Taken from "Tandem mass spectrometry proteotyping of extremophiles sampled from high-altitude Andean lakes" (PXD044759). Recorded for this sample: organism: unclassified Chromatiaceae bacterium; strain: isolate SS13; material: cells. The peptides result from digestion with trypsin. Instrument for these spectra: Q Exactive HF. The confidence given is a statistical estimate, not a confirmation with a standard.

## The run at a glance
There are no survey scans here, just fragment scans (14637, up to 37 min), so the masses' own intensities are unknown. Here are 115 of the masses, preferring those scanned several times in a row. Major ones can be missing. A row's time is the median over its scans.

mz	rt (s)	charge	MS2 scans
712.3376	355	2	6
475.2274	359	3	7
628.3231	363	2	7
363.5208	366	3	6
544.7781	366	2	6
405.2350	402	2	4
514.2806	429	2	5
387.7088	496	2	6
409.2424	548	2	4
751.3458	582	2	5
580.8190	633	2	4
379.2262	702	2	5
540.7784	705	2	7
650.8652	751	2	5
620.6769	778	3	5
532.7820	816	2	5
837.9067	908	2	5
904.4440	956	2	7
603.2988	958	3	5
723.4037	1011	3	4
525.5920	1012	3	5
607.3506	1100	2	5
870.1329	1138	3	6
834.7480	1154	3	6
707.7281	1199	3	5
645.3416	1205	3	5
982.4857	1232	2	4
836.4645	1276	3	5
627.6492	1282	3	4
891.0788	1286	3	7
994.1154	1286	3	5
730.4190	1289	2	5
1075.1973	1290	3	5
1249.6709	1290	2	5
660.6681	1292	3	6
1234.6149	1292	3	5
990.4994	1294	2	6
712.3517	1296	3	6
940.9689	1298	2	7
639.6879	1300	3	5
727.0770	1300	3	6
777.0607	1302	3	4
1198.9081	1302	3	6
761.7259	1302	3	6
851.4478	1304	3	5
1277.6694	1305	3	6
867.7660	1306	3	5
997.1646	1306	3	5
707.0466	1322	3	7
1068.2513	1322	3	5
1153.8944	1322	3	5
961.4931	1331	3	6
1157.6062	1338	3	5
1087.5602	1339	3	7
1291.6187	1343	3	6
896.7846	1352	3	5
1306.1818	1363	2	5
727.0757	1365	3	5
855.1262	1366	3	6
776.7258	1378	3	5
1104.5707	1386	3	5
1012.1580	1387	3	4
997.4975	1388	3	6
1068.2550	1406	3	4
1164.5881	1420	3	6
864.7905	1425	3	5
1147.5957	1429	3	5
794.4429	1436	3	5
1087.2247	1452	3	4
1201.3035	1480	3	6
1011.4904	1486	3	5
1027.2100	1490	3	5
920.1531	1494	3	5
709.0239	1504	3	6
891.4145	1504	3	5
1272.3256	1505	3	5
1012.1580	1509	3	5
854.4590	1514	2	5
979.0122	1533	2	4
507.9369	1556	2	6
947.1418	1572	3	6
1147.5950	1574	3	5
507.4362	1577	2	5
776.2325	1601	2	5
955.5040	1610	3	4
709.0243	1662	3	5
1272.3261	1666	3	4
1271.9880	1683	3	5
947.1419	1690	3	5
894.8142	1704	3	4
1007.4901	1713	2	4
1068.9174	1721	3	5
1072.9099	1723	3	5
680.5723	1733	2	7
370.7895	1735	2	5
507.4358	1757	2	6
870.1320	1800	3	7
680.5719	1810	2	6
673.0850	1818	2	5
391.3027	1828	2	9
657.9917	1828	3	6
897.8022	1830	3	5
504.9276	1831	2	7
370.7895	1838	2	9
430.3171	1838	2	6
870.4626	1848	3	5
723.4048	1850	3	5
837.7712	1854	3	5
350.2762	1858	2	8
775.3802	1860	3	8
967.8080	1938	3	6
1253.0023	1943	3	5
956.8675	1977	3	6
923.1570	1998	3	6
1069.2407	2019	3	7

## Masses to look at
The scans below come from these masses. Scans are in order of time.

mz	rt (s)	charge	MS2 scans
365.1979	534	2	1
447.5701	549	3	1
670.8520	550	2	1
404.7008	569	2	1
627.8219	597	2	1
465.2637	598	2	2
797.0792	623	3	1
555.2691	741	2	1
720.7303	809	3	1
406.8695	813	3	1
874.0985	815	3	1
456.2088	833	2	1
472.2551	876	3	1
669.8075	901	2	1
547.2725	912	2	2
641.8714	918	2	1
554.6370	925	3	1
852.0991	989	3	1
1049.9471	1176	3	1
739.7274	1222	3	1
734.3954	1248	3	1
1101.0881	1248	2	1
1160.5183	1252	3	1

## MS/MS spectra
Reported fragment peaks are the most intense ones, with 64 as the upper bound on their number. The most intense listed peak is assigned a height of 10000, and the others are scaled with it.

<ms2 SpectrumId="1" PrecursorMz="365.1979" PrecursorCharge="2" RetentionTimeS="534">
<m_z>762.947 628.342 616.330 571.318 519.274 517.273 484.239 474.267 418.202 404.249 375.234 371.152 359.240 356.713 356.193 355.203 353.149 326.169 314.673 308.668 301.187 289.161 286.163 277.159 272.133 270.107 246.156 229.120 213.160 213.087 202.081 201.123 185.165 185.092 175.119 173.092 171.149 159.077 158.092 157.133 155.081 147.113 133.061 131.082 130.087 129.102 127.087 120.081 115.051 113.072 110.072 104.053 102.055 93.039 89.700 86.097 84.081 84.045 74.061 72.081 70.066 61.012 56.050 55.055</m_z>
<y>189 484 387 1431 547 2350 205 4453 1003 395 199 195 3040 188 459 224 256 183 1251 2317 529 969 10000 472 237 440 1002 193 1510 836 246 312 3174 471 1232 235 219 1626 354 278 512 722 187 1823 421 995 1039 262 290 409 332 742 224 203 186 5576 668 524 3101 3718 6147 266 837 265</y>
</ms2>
What each peak is:
m/z 175.119: y1 +R
m/z 246.156: y2 +A
m/z 359.240: y3 +L
m/z 474.267: y4 +D
m/z 571.318: y5 +P
m/z 286.163: y5(2+)
m/z 628.342: y6 +G
m/z 314.673: y6(2+)
m/z 159.077: b2 +TG
m/z 371.152: b4 +PD
m/z 484.239: b5 +L
m/z 158.092: y1-17
m/z 277.159: y5-18(2+)
m/z 353.149: b4-18
m/z 74.061: a1
m/z 131.082: a2
m/z 356.193: precursor-18(2+)
m/z 127.087: GP-28 internal
m/z 155.081: GP internal
m/z 185.092: PD-28 internal
m/z 201.123: DL-28 internal
m/z 213.087: PD internal
m/z 229.120: DL internal
m/z 270.107: GPD internal
m/z 326.169: PDL internal
m/z 70.066: imm. P
m/z 86.097: imm. L/I
Interpretation: TGPDLAR
Confidence: very high, 99%
Not ruled out: n/a

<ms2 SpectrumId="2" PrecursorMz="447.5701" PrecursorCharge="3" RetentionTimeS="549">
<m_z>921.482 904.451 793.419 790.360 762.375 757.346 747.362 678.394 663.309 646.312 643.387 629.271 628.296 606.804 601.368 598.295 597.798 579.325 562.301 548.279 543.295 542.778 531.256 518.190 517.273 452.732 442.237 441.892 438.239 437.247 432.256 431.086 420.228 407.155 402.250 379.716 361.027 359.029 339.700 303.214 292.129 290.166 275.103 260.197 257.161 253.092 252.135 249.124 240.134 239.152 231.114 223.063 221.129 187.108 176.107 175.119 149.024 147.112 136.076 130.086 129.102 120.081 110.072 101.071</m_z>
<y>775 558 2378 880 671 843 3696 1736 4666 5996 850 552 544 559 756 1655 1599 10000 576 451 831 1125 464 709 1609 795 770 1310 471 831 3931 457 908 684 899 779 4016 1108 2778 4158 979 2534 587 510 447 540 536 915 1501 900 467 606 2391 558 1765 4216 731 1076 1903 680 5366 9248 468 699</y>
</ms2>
What each peak is:
m/z 175.119: y1 +R
m/z 303.214: y2 +K
m/z 432.256: y3 +E
m/z 579.325: y4 +F
m/z 290.166: y4(2+)
m/z 678.394: y5 +V
m/z 339.700: y5(2+)
m/z 793.419: y6 +D
m/z 921.482: y7 +Q
m/z 542.778: y8(2+) +Y
m/z 606.804: y9(2+) +Q
m/z 257.161: b2 +KQ
m/z 420.228: b3 +Y
m/z 548.279: b4 +Q
m/z 663.309: b5 +D
m/z 762.375: b6 +V
m/z 562.301: y4-17
m/z 904.451: y7-17
m/z 452.732: y7-17(2+)
m/z 597.798: y9-18(2+)
m/z 598.295: y9-17(2+)
m/z 239.152: b2-18
m/z 240.134: b2-17
m/z 120.081: b2-18(2+)
m/z 531.256: b4-17
m/z 441.892: precursor-17(3+)
m/z 292.129: QY internal
m/z 407.155: YQD internal
m/z 101.071: imm. Q
m/z 136.076: imm. Y
Interpretation: KQYQDVFEKR
Confidence: very high, 99%
Not ruled out: n/a

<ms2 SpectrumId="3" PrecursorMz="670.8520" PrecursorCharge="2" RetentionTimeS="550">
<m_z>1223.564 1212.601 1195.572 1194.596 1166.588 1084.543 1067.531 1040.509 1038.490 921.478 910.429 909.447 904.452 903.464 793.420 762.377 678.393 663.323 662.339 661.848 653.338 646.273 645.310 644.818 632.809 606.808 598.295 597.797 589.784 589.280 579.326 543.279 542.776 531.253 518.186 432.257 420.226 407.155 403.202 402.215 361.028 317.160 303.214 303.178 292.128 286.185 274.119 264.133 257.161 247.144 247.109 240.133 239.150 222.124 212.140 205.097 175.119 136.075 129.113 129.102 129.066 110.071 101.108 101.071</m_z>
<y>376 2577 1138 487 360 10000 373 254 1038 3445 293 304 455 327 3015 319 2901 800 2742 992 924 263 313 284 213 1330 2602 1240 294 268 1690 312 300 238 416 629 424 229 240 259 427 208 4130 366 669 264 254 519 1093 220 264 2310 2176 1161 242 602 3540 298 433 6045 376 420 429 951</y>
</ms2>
Same neutral mass as scan 2, in a different charge state and at about the same time. The peaks in common include scan 2's y2, y3, y4, y5, y6, y7, y8(2+) and y9(2+).
What each peak is:
m/z 175.119: y1 +R
m/z 303.214: y2 +K
m/z 432.257: y3 +E
m/z 579.326: y4 +F
m/z 678.393: y5 +V
m/z 793.420: y6 +D
m/z 921.478: y7 +Q
m/z 1084.543: y8 +Y
m/z 542.776: y8(2+)
m/z 1212.601: y9 +Q
m/z 606.808: y9(2+)
m/z 257.161: b2 +KQ
m/z 420.226: b3 +Y
m/z 762.377: b6 +QDV
m/z 909.447: b7 +F
m/z 1038.490: b8 +E
m/z 1166.588: b9 +K
m/z 286.185: y2-17
m/z 903.464: y7-18
m/z 904.452: y7-17
m/z 1194.596: y9-18
m/z 1195.572: y9-17
m/z 597.797: y9-18(2+)
m/z 598.295: y9-17(2+)
m/z 239.150: b2-18
m/z 240.133: b2-17
m/z 402.215: b3-18
m/z 403.202: b3-17
m/z 531.253: b4-17
m/z 101.108: a1
m/z 661.848: precursor-18(2+)
m/z 662.339: precursor-17(2+)
m/z 247.144: VF internal
m/z 264.133: QY-28 internal
m/z 292.128: QY internal
m/z 407.155: YQD internal
m/z 101.071: imm. Q
m/z 129.113: imm. R
m/z 136.075: imm. Y
m/z 543.279: y8(2+) isotope
Interpretation: KQYQDVFEKR
Confidence: very high, 99%
Not ruled out: n/a

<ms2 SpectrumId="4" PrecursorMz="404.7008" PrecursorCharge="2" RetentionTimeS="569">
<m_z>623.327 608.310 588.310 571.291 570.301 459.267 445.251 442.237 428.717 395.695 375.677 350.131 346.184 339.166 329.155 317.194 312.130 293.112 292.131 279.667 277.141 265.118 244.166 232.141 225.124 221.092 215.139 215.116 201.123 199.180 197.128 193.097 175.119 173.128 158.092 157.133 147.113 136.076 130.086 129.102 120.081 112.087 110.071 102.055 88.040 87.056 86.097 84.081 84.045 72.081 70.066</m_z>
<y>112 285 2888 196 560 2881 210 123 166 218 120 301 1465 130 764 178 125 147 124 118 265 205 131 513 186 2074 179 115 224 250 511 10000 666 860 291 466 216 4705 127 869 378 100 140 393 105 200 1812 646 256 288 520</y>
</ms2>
What each peak is:
m/z 175.119: y1 +R
m/z 232.141: y2 +G
m/z 346.184: y3 +N
m/z 459.267: y4 +L
m/z 588.310: y5 +E
m/z 221.092: b2 +GY
m/z 350.131: b3 +E
m/z 158.092: y1-17
m/z 215.116: y2-17
m/z 329.155: y3-17
m/z 442.237: y4-17
m/z 570.301: y5-18
m/z 193.097: a2
m/z 395.695: precursor-18(2+)
m/z 265.118: YE-28 internal
m/z 293.112: YE internal
m/z 84.045: imm. E-18
m/z 86.097: imm. L/I
m/z 87.056: imm. N
m/z 102.055: imm. E
m/z 112.087: imm. R-17
m/z 136.076: imm. Y
Interpretation: GYELNGR
Confidence: high, 85%
Not ruled out: n/a

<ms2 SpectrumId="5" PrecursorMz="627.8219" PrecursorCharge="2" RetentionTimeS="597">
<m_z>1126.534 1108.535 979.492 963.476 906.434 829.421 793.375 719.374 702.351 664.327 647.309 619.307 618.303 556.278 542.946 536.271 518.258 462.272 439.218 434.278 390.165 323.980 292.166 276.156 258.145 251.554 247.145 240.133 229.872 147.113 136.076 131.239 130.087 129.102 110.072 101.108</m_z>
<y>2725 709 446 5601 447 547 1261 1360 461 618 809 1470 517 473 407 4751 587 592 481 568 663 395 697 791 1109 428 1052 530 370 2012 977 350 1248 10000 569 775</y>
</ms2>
What each peak is:
m/z 147.113: y1 +K
m/z 276.156: y2 +E
m/z 439.218: y3 +Y
m/z 536.271: y4 +P
m/z 664.327: y5 +Q
m/z 793.375: y6 +E
m/z 963.476: y8 +GI
m/z 1126.534: y9 +Y
m/z 292.166: b2 +KY
m/z 462.272: b4 +GI
m/z 719.374: b6 +EQ
m/z 979.492: b8 +PY
m/z 1108.535: b9 +E
m/z 129.102: y1-18
m/z 130.087: y1-17
m/z 258.145: y2-18
m/z 518.258: y4-18
m/z 647.309: y5-17
m/z 702.351: b6-17
m/z 101.108: a1
m/z 434.278: a4
m/z 619.307: precursor-17(2+)
m/z 390.165: PYE internal
m/z 136.076: imm. Y
Interpretation: KYGIEQPYEK
Confidence: very high, 99%
Not ruled out: n/a

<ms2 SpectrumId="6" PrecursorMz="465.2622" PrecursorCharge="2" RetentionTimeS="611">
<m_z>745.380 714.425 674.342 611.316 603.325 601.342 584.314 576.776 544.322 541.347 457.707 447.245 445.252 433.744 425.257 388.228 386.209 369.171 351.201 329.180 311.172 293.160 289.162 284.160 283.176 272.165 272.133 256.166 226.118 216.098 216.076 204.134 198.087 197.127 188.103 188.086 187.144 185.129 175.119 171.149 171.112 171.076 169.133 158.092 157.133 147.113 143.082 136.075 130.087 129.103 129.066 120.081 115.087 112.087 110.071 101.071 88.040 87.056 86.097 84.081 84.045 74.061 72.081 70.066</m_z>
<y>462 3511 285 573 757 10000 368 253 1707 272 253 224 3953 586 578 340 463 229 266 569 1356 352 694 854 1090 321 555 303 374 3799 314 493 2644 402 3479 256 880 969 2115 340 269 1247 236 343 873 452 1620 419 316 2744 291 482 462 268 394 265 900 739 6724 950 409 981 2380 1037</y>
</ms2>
What each peak is:
m/z 175.119: y1 +R
m/z 289.162: y2 +N
m/z 388.228: y3 +V
m/z 445.252: y4 +G
m/z 544.322: y5 +V
m/z 601.342: y6 +G
m/z 714.425: y7 +I
m/z 216.098: b2 +NT
m/z 329.180: b3 +I
m/z 158.092: y1-17
m/z 272.133: y2-17
m/z 584.314: y6-17
m/z 198.087: b2-18
m/z 311.172: b3-18
m/z 87.056: a1
m/z 188.103: a2
m/z 171.112: IG internal
m/z 256.166: VGV internal
m/z 72.081: imm. V
m/z 74.061: imm. T
m/z 86.097: imm. L/I
m/z 112.087: imm. R-17
Interpretation: NTIGVGVNR
Confidence: very high, 99%
Not ruled out: n/a

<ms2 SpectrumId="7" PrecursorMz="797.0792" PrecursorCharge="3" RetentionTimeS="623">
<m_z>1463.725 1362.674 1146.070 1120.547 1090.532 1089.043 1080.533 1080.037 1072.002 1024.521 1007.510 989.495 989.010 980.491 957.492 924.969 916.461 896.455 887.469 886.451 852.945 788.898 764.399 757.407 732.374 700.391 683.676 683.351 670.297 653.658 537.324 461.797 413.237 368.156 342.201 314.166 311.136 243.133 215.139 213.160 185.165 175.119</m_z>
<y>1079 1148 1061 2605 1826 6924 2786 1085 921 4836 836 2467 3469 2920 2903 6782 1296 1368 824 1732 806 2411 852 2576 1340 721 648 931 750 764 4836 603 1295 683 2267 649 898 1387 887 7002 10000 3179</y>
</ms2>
What each peak is:
m/z 175.119: y1 +R
m/z 537.324: y4 +PHK
m/z 700.391: y5 +Y
m/z 757.407: y6 +G
m/z 886.451: y7 +E
m/z 957.492: y8 +A
m/z 1120.547: y9 +Y
m/z 1362.674: y11 +NK
m/z 1463.725: y12 +T
m/z 732.374: y12(2+)
m/z 852.945: y14(2+) +QL
m/z 896.455: y15(2+) +S
m/z 924.969: y16(2+) +G
m/z 989.010: y17(2+) +Q
m/z 1024.521: y18(2+) +A
m/z 1089.043: y19(2+) +E
m/z 213.160: b2 +VL
m/z 342.201: b3 +E
m/z 413.237: b4 +A
m/z 683.351: y5-17
m/z 887.469: y15-18(2+)
m/z 916.461: y16-17(2+)
m/z 980.491: y17-17(2+)
m/z 1080.037: y19-18(2+)
m/z 1080.533: y19-17(2+)
m/z 185.165: a2
m/z 215.139: LT internal
m/z 243.133: LE internal
Interpretation: VLEAQGSQLTNKYAEGYPHKR
Confidence: very high, 99%
Not ruled out: n/a

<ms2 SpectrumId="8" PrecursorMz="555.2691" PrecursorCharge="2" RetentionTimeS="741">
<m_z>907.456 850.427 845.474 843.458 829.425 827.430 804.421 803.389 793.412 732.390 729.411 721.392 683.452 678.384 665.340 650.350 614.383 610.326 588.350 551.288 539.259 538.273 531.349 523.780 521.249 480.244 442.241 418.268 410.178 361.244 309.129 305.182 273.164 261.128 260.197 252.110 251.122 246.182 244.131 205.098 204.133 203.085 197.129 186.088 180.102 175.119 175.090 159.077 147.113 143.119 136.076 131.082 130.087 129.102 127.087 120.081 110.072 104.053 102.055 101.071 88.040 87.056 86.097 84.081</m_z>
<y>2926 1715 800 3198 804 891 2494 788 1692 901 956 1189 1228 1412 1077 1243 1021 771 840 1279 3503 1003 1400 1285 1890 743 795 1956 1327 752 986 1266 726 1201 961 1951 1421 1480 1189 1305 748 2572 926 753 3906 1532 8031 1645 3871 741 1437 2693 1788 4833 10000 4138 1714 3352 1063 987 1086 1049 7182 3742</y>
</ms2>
What each peak is:
m/z 147.113: y1 +K
m/z 260.197: y2 +L
m/z 361.244: y3 +T
m/z 418.268: y4 +G
m/z 531.349: y5 +L
m/z 678.384: y6 +M(ox)
m/z 793.412: y7 +D
m/z 907.456: y8 +N
m/z 203.085: b2 +AM
m/z 129.102: y1-18
m/z 130.087: y1-17
m/z 614.383: y6-64
m/z 729.411: y7-64
m/z 843.458: y8-64
m/z 175.090: a2
m/z 84.081: imm. K-17
m/z 86.097: imm. L/I
m/z 87.056: imm. N
m/z 88.040: imm. D
m/z 104.053: imm. M
Interpretation: AMNDM(ox)LGTLK
Confidence: very high, 99%
Not ruled out: n/a

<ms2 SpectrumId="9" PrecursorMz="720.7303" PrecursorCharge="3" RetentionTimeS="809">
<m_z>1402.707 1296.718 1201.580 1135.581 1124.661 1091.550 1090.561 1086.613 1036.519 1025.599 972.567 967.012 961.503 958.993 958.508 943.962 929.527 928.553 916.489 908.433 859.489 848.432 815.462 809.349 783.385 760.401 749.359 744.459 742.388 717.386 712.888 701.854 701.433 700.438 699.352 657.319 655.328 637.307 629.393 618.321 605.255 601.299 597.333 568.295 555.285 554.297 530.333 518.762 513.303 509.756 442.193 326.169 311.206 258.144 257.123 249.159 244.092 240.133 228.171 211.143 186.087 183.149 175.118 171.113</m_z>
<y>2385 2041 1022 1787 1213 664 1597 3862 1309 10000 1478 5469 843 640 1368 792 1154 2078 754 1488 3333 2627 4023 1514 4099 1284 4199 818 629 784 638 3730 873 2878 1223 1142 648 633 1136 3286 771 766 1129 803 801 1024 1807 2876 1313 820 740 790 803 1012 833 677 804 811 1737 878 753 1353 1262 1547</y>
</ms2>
What each peak is: -
Interpretation: no peptide assigned

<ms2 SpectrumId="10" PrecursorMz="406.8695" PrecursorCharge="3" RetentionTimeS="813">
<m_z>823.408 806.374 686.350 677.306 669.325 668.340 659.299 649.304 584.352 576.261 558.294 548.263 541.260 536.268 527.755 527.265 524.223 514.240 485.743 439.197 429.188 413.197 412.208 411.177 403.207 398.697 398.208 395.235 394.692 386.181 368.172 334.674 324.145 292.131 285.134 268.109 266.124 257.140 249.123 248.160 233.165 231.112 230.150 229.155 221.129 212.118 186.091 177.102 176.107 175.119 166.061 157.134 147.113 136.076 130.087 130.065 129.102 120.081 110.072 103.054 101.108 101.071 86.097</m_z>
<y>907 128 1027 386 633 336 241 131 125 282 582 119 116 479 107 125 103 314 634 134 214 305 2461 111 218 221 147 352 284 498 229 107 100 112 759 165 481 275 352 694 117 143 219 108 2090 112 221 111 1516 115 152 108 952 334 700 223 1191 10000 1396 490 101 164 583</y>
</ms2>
What each peak is:
m/z 147.113: y1 +K
m/z 248.160: y2 +T
m/z 558.294: y4 +YF
m/z 686.350: y5 +Q
m/z 823.408: y6 +H
m/z 412.208: y6(2+)
m/z 485.743: y7(2+) +F
m/z 536.268: y8(2+) +T
m/z 249.123: b2 +FT
m/z 129.102: y1-18
m/z 130.087: y1-17
m/z 230.150: y2-18
m/z 541.260: y4-17
m/z 668.340: y5-18
m/z 669.325: y5-17
m/z 334.674: y5-18(2+)
m/z 403.207: y6-18(2+)
m/z 527.265: y8-18(2+)
m/z 527.755: y8-17(2+)
m/z 231.112: b2-18
m/z 221.129: a2
m/z 257.140: FH-28 internal
m/z 266.124: HQ internal
m/z 285.134: FH internal
m/z 292.131: QY internal
m/z 368.172: TFH-18 internal
m/z 386.181: TFH internal
m/z 429.188: HQY internal
m/z 439.197: QYF internal
m/z 514.240: TFHQ internal
m/z 576.261: FHQY internal
m/z 101.071: imm. Q
m/z 101.108: imm. K
m/z 110.072: imm. H
m/z 120.081: imm. F
m/z 136.076: imm. Y
Interpretation: FTFHQYFTK
Confidence: very high, 99%
Not ruled out: n/a

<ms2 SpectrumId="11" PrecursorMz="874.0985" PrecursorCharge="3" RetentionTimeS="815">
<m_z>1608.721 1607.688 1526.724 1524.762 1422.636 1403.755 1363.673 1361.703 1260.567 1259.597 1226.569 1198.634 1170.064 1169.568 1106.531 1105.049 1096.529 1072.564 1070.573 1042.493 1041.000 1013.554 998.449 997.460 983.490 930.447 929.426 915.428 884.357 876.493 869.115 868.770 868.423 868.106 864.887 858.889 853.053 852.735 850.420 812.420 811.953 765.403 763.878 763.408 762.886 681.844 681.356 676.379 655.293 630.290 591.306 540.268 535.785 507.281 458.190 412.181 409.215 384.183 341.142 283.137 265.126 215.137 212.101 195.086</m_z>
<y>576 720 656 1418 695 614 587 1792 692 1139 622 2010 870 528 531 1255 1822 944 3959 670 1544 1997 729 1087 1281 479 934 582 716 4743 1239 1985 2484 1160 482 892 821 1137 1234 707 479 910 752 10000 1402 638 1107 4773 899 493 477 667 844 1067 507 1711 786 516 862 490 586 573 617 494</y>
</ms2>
What each peak is:
m/z 409.215: y3 +YAR
m/z 676.379: y6 +PGI
m/z 763.408: y7 +S
m/z 876.493: y8 +I
m/z 1013.554: y9 +H
m/z 507.281: y9(2+)
m/z 1070.573: y10 +G
m/z 535.785: y10(2+)
m/z 1198.634: y11 +Q
m/z 1361.703: y12 +Y
m/z 681.356: y12(2+)
m/z 1524.762: y13 +Y
m/z 762.886: y13(2+)
m/z 812.420: y14(2+) +V
m/z 983.490: y18(2+)
m/z 1041.000: y19(2+) +D
m/z 1105.049: y20(2+) +K
m/z 1169.568: y21(2+) +E
m/z 850.420: y23(3+) +PN
m/z 283.137: b3 +APN
m/z 412.181: b4 +E
m/z 540.268: b5 +K
m/z 655.293: b6 +D
m/z 884.357: b9 +GGD
m/z 997.460: b10 +L
m/z 1096.529: b11 +V
m/z 1259.597: b12 +Y
m/z 630.290: b12(2+)
m/z 1422.636: b13 +Y
m/z 929.426: b17(2+)
m/z 1106.531: b21(2+)
m/z 591.306: y11-17(2+)
m/z 265.126: b3-18
m/z 868.106: precursor-18(3+)
m/z 868.423: precursor-17(3+)
m/z 195.086: GH internal
m/z 212.101: PN internal
m/z 341.142: PNE internal
m/z 1170.064: y21(2+) isotope
Interpretation: APNEKDGGDLVYYQGHISPGIYAR
Confidence: very high, 99%
Not ruled out: n/a

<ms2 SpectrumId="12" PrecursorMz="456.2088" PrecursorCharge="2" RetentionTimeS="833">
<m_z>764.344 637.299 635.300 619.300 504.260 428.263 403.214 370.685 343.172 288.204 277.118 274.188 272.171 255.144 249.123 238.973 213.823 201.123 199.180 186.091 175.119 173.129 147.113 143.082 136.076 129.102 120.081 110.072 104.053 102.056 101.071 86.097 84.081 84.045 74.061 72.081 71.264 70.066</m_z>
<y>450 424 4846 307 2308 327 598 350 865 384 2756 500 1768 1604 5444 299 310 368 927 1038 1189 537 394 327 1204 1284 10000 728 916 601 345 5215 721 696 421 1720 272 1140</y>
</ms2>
What each peak is:
m/z 175.119: y1 +R
m/z 272.171: y2 +P
m/z 403.214: y3 +M
m/z 504.260: y4 +T
m/z 635.300: y5 +M
m/z 764.344: y6 +E
m/z 277.118: b2 +FE
m/z 255.144: y2-17
m/z 249.123: a2
m/z 70.066: imm. P
m/z 74.061: imm. T
m/z 84.045: imm. E-18
m/z 102.056: imm. E
m/z 104.053: imm. M
m/z 120.081: imm. F
Interpretation: FEMTMPR
Confidence: very high, 98%
Not ruled out: n/a

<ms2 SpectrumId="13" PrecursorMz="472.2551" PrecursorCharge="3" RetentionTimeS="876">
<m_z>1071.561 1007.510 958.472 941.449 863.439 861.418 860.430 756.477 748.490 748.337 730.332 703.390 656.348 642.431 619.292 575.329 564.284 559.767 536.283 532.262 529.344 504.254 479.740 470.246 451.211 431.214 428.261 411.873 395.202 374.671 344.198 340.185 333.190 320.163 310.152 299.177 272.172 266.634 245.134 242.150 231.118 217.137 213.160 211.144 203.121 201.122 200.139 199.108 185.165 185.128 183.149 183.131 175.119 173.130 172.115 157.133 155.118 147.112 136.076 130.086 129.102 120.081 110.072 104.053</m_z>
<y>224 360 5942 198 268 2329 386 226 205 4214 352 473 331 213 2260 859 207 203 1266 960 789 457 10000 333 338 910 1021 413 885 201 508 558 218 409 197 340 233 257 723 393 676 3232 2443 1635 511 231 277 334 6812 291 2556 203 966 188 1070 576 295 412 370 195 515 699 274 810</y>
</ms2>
What each peak is:
m/z 175.119: y1 +R
m/z 395.202: y3 +GY
m/z 532.262: y4 +H
m/z 266.634: y4(2+)
m/z 619.292: y5 +S
m/z 310.152: y5(2+)
m/z 748.337: y6 +E
m/z 374.671: y6(2+)
m/z 861.418: y7 +L
m/z 431.214: y7(2+)
m/z 958.472: y8 +P
m/z 479.740: y8(2+)
m/z 1071.561: y9 +L
m/z 536.283: y9(2+)
m/z 213.160: b2 +LV
m/z 344.198: b3 +M
m/z 730.332: y6-18
m/z 941.449: y8-17
m/z 185.165: a2
m/z 183.149: LP-28 internal
m/z 203.121: VM-28 internal
m/z 211.144: LP internal
m/z 217.137: ML-28 internal
m/z 231.118: VM internal
m/z 245.134: ML internal
m/z 340.185: PLE internal
m/z 104.053: imm. M
m/z 110.072: imm. H
m/z 136.076: imm. Y
Interpretation: LVMLPLESHGYR
Confidence: very high, 99%
Not ruled out: n/a

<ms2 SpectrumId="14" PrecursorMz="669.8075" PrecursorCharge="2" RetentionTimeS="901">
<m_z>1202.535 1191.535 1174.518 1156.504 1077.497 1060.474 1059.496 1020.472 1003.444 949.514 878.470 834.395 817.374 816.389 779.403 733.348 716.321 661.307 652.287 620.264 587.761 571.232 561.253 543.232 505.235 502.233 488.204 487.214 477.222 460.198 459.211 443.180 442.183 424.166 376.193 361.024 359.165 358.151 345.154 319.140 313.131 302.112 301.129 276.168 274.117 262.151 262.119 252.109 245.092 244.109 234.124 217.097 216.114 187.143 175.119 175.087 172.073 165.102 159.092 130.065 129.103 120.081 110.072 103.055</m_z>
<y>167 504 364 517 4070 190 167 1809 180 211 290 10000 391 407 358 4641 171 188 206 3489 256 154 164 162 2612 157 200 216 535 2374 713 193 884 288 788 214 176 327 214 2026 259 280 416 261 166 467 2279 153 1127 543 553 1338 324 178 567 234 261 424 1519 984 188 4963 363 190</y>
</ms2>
What each peak is:
m/z 175.119: y1 +R
m/z 262.151: y2 +S
m/z 376.193: y3 +N
m/z 505.235: y4 +E
m/z 620.264: y5 +D
m/z 733.348: y6 +L
m/z 834.395: y7 +T
m/z 1020.472: y8 +W
m/z 1077.497: y9 +G
m/z 1191.535: y10 +N
m/z 262.119: b2 +FN
m/z 319.140: b3 +G
m/z 359.165: y3-17
m/z 716.321: y6-17
m/z 816.389: y7-18
m/z 817.374: y7-17
m/z 1003.444: y8-17
m/z 502.233: y8-17(2+)
m/z 1059.496: y9-18
m/z 1060.474: y9-17
m/z 1174.518: y10-17
m/z 587.761: y10-17(2+)
m/z 244.109: b2-18
m/z 245.092: b2-17
m/z 301.129: b3-18
m/z 302.112: b3-17
m/z 487.214: b4-18
m/z 234.124: a2
m/z 172.073: NG internal
m/z 345.154: GWT internal
m/z 358.151: NGW internal
m/z 459.211: TLDE internal
m/z 120.081: imm. F
m/z 159.092: imm. W
Interpretation: FNGWTLDENSR
Confidence: very high, 99%
Not ruled out: n/a

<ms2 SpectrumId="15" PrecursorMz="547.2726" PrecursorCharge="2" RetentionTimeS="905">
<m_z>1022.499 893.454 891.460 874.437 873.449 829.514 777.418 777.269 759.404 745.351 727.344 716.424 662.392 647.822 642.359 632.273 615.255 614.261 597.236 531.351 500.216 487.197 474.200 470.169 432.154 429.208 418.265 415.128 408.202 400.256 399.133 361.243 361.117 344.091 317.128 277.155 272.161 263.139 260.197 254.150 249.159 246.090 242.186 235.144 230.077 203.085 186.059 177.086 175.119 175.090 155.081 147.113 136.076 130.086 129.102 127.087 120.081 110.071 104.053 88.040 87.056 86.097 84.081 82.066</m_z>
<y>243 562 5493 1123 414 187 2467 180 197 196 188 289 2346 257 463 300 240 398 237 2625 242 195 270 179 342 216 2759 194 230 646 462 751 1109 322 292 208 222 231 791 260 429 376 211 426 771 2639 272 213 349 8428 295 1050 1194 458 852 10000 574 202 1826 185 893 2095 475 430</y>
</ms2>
Relative to scan 8, this peptide measures about 15.99 Da lighter. Shared peaks include that scan's b2, y1, y2, y3, y4 and y5. Moved by the same mass: that scan's y6 to 662.392, y7 to 777.418, y8 to 891.460.
What each peak is:
m/z 147.113: y1 +K
m/z 260.197: y2 +L
m/z 361.243: y3 +T
m/z 418.265: y4 +G
m/z 531.351: y5 +L
m/z 662.392: y6 +M
m/z 777.418: y7 +D
m/z 891.460: y8 +N
m/z 1022.499: y9 +M
m/z 203.085: b2 +AM
m/z 317.128: b3 +N
m/z 432.154: b4 +D
m/z 129.102: y1-18
m/z 130.086: y1-17
m/z 242.186: y2-18
m/z 400.256: y4-18
m/z 759.404: y7-18
m/z 873.449: y8-18
m/z 874.437: y8-17
m/z 415.128: b4-17
m/z 175.090: a2
m/z 230.077: ND internal
m/z 246.090: MN internal
m/z 254.150: LGT-18 internal
m/z 272.161: LGT internal
m/z 361.117: MND internal
m/z 474.200: NDML internal
m/z 84.081: imm. K-17
m/z 86.097: imm. L/I
m/z 87.056: imm. N
m/z 88.040: imm. D
m/z 104.053: imm. M
Interpretation: AMNDMLGTLK
Confidence: very high, 99%
Not ruled out: n/a

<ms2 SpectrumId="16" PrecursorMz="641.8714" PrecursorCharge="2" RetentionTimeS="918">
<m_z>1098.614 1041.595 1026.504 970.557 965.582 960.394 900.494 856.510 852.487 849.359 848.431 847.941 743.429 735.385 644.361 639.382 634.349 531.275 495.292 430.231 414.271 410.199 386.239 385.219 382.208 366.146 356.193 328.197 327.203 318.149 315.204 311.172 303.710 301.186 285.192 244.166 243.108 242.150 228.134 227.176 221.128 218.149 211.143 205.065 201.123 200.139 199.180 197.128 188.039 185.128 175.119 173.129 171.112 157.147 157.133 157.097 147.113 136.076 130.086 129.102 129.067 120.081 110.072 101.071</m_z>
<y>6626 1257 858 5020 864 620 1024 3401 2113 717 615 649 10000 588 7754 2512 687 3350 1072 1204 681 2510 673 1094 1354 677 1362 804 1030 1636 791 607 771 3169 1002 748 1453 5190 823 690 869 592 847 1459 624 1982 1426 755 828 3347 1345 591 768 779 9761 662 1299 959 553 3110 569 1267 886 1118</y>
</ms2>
What each peak is:
m/z 147.113: y1 +K
m/z 244.166: y2 +P
m/z 301.186: y3 +G
m/z 430.231: y4 +E
m/z 531.275: y5 +T
m/z 644.361: y6 +L
m/z 743.429: y7 +V
m/z 856.510: y8 +L
m/z 970.557: y9 +N
m/z 1041.595: y10 +A
m/z 1098.614: y11 +G
m/z 185.128: b2 +AL
m/z 242.150: b3 +G
m/z 639.382: b7
m/z 129.102: y1-18
m/z 130.086: y1-17
m/z 410.199: b5-17
m/z 157.133: a2
m/z 101.071: GA-28 internal
m/z 129.067: GA internal
m/z 171.112: LG internal
m/z 200.139: NL-28 internal
m/z 228.134: NL internal
m/z 243.108: GAN internal
m/z 327.203: NLV internal
m/z 356.193: LGAN internal
Interpretation: ALGANLVLTEGPK
Confidence: very high, 99%
Not ruled out: n/a
Looks chimeric with: GM(ox)LLGGVPGVAPAK, charge 2, m/z 641.86; its peaks: b2 205.065, y2 218.149, y3 315.204, b3 318.149, y4 386.239, y10 852.487, y11 965.582

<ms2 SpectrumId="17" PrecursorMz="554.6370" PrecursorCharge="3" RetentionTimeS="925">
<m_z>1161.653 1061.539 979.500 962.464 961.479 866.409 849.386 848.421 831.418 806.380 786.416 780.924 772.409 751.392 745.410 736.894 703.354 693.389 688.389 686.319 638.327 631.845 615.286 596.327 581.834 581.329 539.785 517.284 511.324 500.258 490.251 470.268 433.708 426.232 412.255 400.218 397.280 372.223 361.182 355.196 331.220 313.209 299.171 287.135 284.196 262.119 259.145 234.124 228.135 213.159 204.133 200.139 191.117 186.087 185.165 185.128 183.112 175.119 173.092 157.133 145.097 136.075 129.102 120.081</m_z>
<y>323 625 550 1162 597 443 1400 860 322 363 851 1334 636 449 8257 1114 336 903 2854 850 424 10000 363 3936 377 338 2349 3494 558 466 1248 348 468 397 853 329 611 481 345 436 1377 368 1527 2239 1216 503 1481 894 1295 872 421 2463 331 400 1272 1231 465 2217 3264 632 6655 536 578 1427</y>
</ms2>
What each peak is:
m/z 175.119: y1 +R
m/z 331.220: y2 +R
m/z 517.284: y4 +GE
m/z 259.145: y4(2+)
m/z 703.354: y6 +AD
m/z 866.409: y7 +Y
m/z 433.708: y7(2+)
m/z 979.500: y8 +L
m/z 490.251: y8(2+)
m/z 539.785: y9(2+) +V
m/z 596.327: y10(2+) +L
m/z 631.845: y11(2+) +A
m/z 688.389: y12(2+) +I
m/z 745.410: y13(2+) +N
m/z 780.924: y14(2+) +A
m/z 173.092: b2 +TA
m/z 287.135: b3 +N
m/z 400.218: b4 +I
m/z 313.209: y2-18
m/z 500.258: y4-17
m/z 615.286: y5-17
m/z 686.319: y6-17
m/z 849.386: y7-17
m/z 961.479: y8-18
m/z 962.464: y8-17
m/z 1061.539: y9-17
m/z 736.894: y13-17(2+)
m/z 772.409: y14-17(2+)
m/z 145.097: a2
m/z 372.223: a4
m/z 157.133: IA-28 internal
m/z 185.128: IA internal
m/z 185.165: LV-28 internal
m/z 186.087: AN internal
m/z 200.139: NI-28 internal
m/z 213.159: LV internal
m/z 228.135: NI internal
m/z 284.196: ALV internal
m/z 299.171: ANI internal
m/z 397.280: IALV internal
m/z 412.255: NIAL internal
m/z 136.075: imm. Y
Interpretation: TANIALVLYADGERR
Confidence: very high, 99%
Not ruled out: n/a

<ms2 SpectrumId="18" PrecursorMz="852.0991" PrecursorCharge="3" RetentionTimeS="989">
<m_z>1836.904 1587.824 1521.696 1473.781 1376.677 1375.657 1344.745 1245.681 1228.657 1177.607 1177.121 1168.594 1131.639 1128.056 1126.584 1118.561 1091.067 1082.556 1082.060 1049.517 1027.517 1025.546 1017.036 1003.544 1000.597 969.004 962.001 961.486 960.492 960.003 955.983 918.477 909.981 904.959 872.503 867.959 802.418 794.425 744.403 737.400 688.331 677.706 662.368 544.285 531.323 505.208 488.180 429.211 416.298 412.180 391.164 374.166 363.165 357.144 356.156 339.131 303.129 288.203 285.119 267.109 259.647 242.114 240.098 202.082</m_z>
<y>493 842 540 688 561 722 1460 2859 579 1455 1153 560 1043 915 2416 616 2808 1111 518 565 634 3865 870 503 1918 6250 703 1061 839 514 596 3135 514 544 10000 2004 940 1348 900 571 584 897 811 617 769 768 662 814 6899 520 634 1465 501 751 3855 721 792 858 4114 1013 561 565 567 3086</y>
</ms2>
What each peak is:
m/z 416.298: y3 +LRK
m/z 531.323: y4 +D
m/z 662.368: y5 +M
m/z 872.503: y7 +PI
m/z 1000.597: y8 +K
m/z 1131.639: y9 +M
m/z 1245.681: y10 +N
m/z 1344.745: y11 +V
m/z 1473.781: y12 +E
m/z 737.400: y12(2+)
m/z 1587.824: y13 +N
m/z 794.425: y13(2+)
m/z 867.959: y14(2+) +F
m/z 918.477: y15(2+) +T
m/z 969.004: y16(2+) +T
m/z 1025.546: y17(2+) +L
m/z 1091.067: y18(2+) +M
m/z 1126.584: y19(2+) +A
m/z 1177.121: y20(2+) +T
m/z 202.082: b2 +NS
m/z 303.129: b3 +T
m/z 374.166: b4 +A
m/z 505.208: b5 +M
m/z 1228.657: y10-17
m/z 960.003: y16-18(2+)
m/z 960.492: y16-17(2+)
m/z 1017.036: y17-17(2+)
m/z 1082.060: y18-18(2+)
m/z 1082.556: y18-17(2+)
m/z 1168.594: y20-17(2+)
m/z 285.119: b3-18
m/z 356.156: b4-18
m/z 357.144: b4-17
m/z 488.180: b5-17
m/z 363.165: TFN internal
m/z 391.164: FNE internal
Interpretation: NSTAMLTTFNEVNMKPIMDLRK
Confidence: very high, 99%
Not ruled out: n/a

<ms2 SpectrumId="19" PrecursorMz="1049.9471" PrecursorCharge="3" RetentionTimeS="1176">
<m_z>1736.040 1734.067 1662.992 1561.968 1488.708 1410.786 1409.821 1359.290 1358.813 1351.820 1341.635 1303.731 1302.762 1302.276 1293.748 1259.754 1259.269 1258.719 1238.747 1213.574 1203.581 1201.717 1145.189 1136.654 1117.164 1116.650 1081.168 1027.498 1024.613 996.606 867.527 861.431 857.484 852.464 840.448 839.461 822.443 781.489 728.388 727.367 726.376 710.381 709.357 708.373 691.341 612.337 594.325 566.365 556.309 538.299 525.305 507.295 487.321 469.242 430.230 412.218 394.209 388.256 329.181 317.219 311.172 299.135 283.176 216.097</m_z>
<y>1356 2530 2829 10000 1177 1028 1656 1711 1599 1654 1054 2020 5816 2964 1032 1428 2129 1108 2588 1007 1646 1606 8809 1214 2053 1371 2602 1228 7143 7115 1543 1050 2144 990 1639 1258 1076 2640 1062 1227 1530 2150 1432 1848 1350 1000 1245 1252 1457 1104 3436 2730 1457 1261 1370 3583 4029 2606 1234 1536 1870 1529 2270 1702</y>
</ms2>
What each peak is:
m/z 317.219: y3 +LGK
m/z 388.256: y4 +A
m/z 487.321: y5 +V
m/z 996.606: y10
m/z 1238.747: y12 +NK
m/z 1351.820: y13 +I
m/z 1561.968: y15 +PI
m/z 781.489: y15(2+)
m/z 1662.992: y16 +T
m/z 1734.067: y17 +A
m/z 867.527: y17(2+)
m/z 1024.613: y21(2+)
m/z 1081.168: y22(2+) +I
m/z 1116.650: y23(2+) +A
m/z 1145.189: y24(2+) +G
m/z 1201.717: y25(2+) +I
m/z 1302.276: y27(2+) +SN
m/z 1358.813: y28(2+) +I
m/z 216.097: b3 +GGT
m/z 329.181: b4 +I
m/z 430.230: b5 +T
m/z 857.484: b9
m/z 1136.654: y24-17(2+)
m/z 1293.748: y27-17(2+)
m/z 311.172: b4-18
m/z 412.218: b5-18
m/z 525.305: b6-18
m/z 612.337: b7-18
m/z 726.376: b8-18
m/z 727.367: b8-17
m/z 839.461: b9-18
m/z 840.448: b9-17
m/z 469.242: NKPE internal
m/z 566.365: PIINK internal
Interpretation: GGTITISNIGAIGGTVATPIINKPEVAIVALGK via the M+2 peak
Confidence: high, 90%
Not ruled out: GGTITISN(deam)IGAIGGTVATPIINKPEVAIVALGK via the M+1 peak - very low, 5%

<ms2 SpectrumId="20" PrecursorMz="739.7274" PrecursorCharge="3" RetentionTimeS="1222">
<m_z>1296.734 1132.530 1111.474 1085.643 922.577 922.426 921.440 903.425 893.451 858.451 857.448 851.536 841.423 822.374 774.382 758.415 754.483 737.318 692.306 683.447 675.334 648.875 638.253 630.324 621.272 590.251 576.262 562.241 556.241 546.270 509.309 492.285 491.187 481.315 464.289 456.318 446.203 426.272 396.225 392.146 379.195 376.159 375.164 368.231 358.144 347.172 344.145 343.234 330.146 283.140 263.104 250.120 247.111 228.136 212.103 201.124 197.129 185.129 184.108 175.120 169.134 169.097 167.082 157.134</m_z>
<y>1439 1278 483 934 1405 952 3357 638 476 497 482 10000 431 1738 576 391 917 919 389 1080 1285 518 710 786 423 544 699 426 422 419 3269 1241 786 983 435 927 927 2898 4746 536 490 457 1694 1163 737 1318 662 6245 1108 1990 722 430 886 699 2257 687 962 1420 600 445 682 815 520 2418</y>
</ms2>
What each peak is:
m/z 343.234: y3 +PVK
m/z 456.318: y4 +I
m/z 683.447: y6 +NI
m/z 754.483: y7 +A
m/z 851.536: y8 +P
m/z 426.272: y8(2+)
m/z 922.577: y9 +A
m/z 1085.643: y10 +Y
m/z 1296.734: y12 +PN
m/z 648.875: y12(2+)
m/z 185.129: b2 +AL
m/z 576.262: b5 +FDE
m/z 675.334: b6 +V
m/z 822.374: b7 +M(ox)
m/z 921.440: b8 +V
m/z 1132.530: b10 +PN
m/z 857.448: b8-64
m/z 903.425: b8-18
m/z 157.134: a2
m/z 893.451: a8
m/z 169.097: AP internal
m/z 169.134: VP-28 internal
m/z 184.108: PN-28 internal
m/z 197.129: VP internal
m/z 212.103: PN internal
m/z 228.136: NI internal
m/z 247.111: VM(ox) internal
m/z 263.104: FD internal
m/z 283.140: PAN internal
m/z 344.145: DEV internal
m/z 375.164: PNY internal
m/z 392.146: FDE internal
m/z 396.225: PANI internal
m/z 446.203: PNYA internal
m/z 509.309: PANII internal
m/z 858.451: b8-64 isotope
Interpretation: ALFDEVM(ox)VPNYAPANIIPVK
Confidence: very high, 99%
Not ruled out: n/a

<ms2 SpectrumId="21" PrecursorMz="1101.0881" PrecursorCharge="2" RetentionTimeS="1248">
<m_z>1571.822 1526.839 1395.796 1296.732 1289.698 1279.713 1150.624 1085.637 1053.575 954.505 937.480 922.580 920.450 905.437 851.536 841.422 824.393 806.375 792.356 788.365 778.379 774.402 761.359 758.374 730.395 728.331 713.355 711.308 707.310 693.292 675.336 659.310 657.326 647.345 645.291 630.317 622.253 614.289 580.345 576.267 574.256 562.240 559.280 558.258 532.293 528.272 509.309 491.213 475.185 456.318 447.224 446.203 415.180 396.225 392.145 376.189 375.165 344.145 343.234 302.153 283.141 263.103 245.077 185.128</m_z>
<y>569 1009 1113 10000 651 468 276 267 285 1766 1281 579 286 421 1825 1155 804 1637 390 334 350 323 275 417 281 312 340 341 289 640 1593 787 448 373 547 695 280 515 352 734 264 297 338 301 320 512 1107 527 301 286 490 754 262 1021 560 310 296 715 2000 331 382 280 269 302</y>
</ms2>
Against scan 20, the neutral mass is about 16.00 Da lighter. The peaks in common include scan 20's b5, b6, y3, y4, y8, y9, y10 and y12. Moved by the same mass: that scan's b7 to 806.375, b8 to 905.437.
What each peak is:
m/z 343.234: y3 +PVK
m/z 456.318: y4 +I
m/z 851.536: y8
m/z 922.580: y9 +A
m/z 1085.637: y10 +Y
m/z 1296.732: y12 +PN
m/z 1395.796: y13 +V
m/z 1526.839: y14 +M
m/z 185.128: b2 +AL
m/z 447.224: b4 +FD
m/z 576.267: b5 +E
m/z 675.336: b6 +V
m/z 806.375: b7 +M
m/z 905.437: b8 +V
m/z 1279.713: y12-17
m/z 558.258: b5-18
m/z 657.326: b6-18
m/z 788.365: b7-18
m/z 647.345: a6
m/z 778.379: a7
m/z 245.077: DE internal
m/z 263.103: FD internal
m/z 283.141: PAN internal
m/z 344.145: DEV internal
m/z 375.165: PNY internal
m/z 376.189: LFD internal
m/z 392.145: FDE internal
m/z 396.225: PANI internal
m/z 446.203: PNYA internal
m/z 475.185: DEVM internal
m/z 491.213: FDEV internal
m/z 509.309: PANII internal
m/z 614.289: PNYAPA internal
Interpretation: ALFDEVMVPNYAPANIIPVK
Confidence: very high, 99%
Not ruled out: n/a

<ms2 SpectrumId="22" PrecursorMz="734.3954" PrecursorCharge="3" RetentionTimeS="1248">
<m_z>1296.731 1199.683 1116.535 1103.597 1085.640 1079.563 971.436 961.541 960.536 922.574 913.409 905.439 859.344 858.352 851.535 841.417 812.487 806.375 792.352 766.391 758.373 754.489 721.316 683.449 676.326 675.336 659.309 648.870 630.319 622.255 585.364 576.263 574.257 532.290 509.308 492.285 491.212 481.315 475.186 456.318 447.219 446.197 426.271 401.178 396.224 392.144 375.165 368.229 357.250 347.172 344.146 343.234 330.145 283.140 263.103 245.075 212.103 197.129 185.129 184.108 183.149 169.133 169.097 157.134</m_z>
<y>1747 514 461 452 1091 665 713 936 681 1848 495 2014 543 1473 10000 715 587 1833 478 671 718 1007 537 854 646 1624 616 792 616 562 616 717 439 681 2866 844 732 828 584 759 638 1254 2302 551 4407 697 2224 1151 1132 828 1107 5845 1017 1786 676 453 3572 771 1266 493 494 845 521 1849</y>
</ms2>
The same neutral mass as scan 21, in a different charge state and at about the same time. Shared peaks include scan 21's b7, b8, y3, y4, y8, y9, y10 and y12.
What each peak is:
m/z 343.234: y3 +PVK
m/z 456.318: y4 +I
m/z 683.449: y6 +NI
m/z 754.489: y7 +A
m/z 851.535: y8 +P
m/z 426.271: y8(2+)
m/z 922.574: y9 +A
m/z 1085.640: y10 +Y
m/z 1199.683: y11 +N
m/z 1296.731: y12 +P
m/z 648.870: y12(2+)
m/z 185.129: b2 +AL
m/z 447.219: b4 +FD
m/z 576.263: b5 +E
m/z 675.336: b6 +V
m/z 806.375: b7 +M
m/z 905.439: b8 +V
m/z 1116.535: b10 +PN
m/z 157.134: a2
m/z 169.097: AP internal
m/z 169.133: VP-28 internal
m/z 184.108: PN-28 internal
m/z 197.129: VP internal
m/z 212.103: PN internal
m/z 245.075: DE internal
m/z 263.103: FD internal
m/z 283.140: PAN internal
m/z 344.146: DEV internal
m/z 375.165: PNY internal
m/z 392.144: FDE internal
m/z 396.224: PANI internal
m/z 475.186: DEVM internal
m/z 491.212: FDEV internal
m/z 509.308: PANII internal
Interpretation: ALFDEVMVPNYAPANIIPVK
Confidence: very high, 99%
Not ruled out: n/a

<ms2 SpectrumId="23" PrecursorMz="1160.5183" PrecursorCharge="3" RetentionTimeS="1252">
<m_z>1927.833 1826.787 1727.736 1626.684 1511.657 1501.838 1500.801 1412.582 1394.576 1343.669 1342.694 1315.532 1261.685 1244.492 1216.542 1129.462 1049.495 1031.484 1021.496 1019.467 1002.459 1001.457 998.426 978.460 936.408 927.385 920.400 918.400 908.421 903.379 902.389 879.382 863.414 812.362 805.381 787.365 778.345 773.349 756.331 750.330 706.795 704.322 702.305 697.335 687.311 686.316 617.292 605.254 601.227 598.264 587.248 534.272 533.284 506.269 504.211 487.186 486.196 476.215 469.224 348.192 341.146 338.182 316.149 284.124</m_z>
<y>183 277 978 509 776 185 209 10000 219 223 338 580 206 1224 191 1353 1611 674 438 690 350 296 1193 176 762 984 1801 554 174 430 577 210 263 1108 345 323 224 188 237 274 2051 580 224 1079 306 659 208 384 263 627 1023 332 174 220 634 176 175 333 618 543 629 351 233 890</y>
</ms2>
What each peak is:
m/z 338.182: y2 +YR
m/z 469.224: y3 +M
m/z 598.264: y4 +E
m/z 697.335: y5 +V
m/z 812.362: y6 +D
m/z 927.385: y7 +D
m/z 998.426: y8 +A
m/z 1129.462: y9 +M
m/z 1244.492: y10 +D
m/z 1315.532: y11 +A
m/z 1412.582: y12 +P
m/z 706.795: y12(2+)
m/z 1511.657: y13 +V
m/z 756.331: y13(2+)
m/z 1626.684: y14 +D
m/z 1727.736: y15 +T
m/z 1927.833: y17 +SI
m/z 348.192: b3 +AYI
m/z 534.272: b4 +W
m/z 778.345: b6 +DE
m/z 879.382: b7 +T
m/z 936.408: b8 +G
m/z 1049.495: b9 +L
m/z 1394.576: y12-18
m/z 918.400: b8-18
m/z 1031.484: b9-18
m/z 908.421: a8
m/z 1021.496: a9
m/z 284.124: PAD internal
m/z 316.149: TDV internal
m/z 341.146: PEN internal
m/z 504.211: PENY internal
m/z 601.227: PADMAD internal
m/z 704.322: PENYSI internal
Interpretation: AYIWDETGLPENYSITDVPADMADDVEMYR
Confidence: very high, 99%
Not ruled out: n/a

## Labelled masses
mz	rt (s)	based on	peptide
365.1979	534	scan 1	TGPDLAR
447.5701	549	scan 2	KQYQDVFEKR
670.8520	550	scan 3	KQYQDVFEKR
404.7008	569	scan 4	GYELNGR
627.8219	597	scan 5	KYGIEQPYEK
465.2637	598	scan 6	NTIGVGVNR
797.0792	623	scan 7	VLEAQGSQLTNKYAEGYPHKR
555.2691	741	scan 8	AMNDM(ox)LGTLK
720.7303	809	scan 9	unlabelled
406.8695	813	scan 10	FTFHQYFTK
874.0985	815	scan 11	APNEKDGGDLVYYQGHISPGIYAR
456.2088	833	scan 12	FEMTMPR
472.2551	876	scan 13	LVMLPLESHGYR
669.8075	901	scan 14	FNGWTLDENSR
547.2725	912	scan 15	AMNDMLGTLK
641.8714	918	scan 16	ALGANLVLTEGPK
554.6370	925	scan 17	TANIALVLYADGERR
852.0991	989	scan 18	NSTAMLTTFNEVNMKPIMDLRK
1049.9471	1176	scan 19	GGTITISNIGAIGGTVATPIINKPEVAIVALGK via the M+2 peak
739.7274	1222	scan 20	ALFDEVM(ox)VPNYAPANIIPVK
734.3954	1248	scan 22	ALFDEVMVPNYAPANIIPVK
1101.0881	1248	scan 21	ALFDEVMVPNYAPANIIPVK
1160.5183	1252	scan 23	AYIWDETGLPENYSITDVPADMADDVEMYR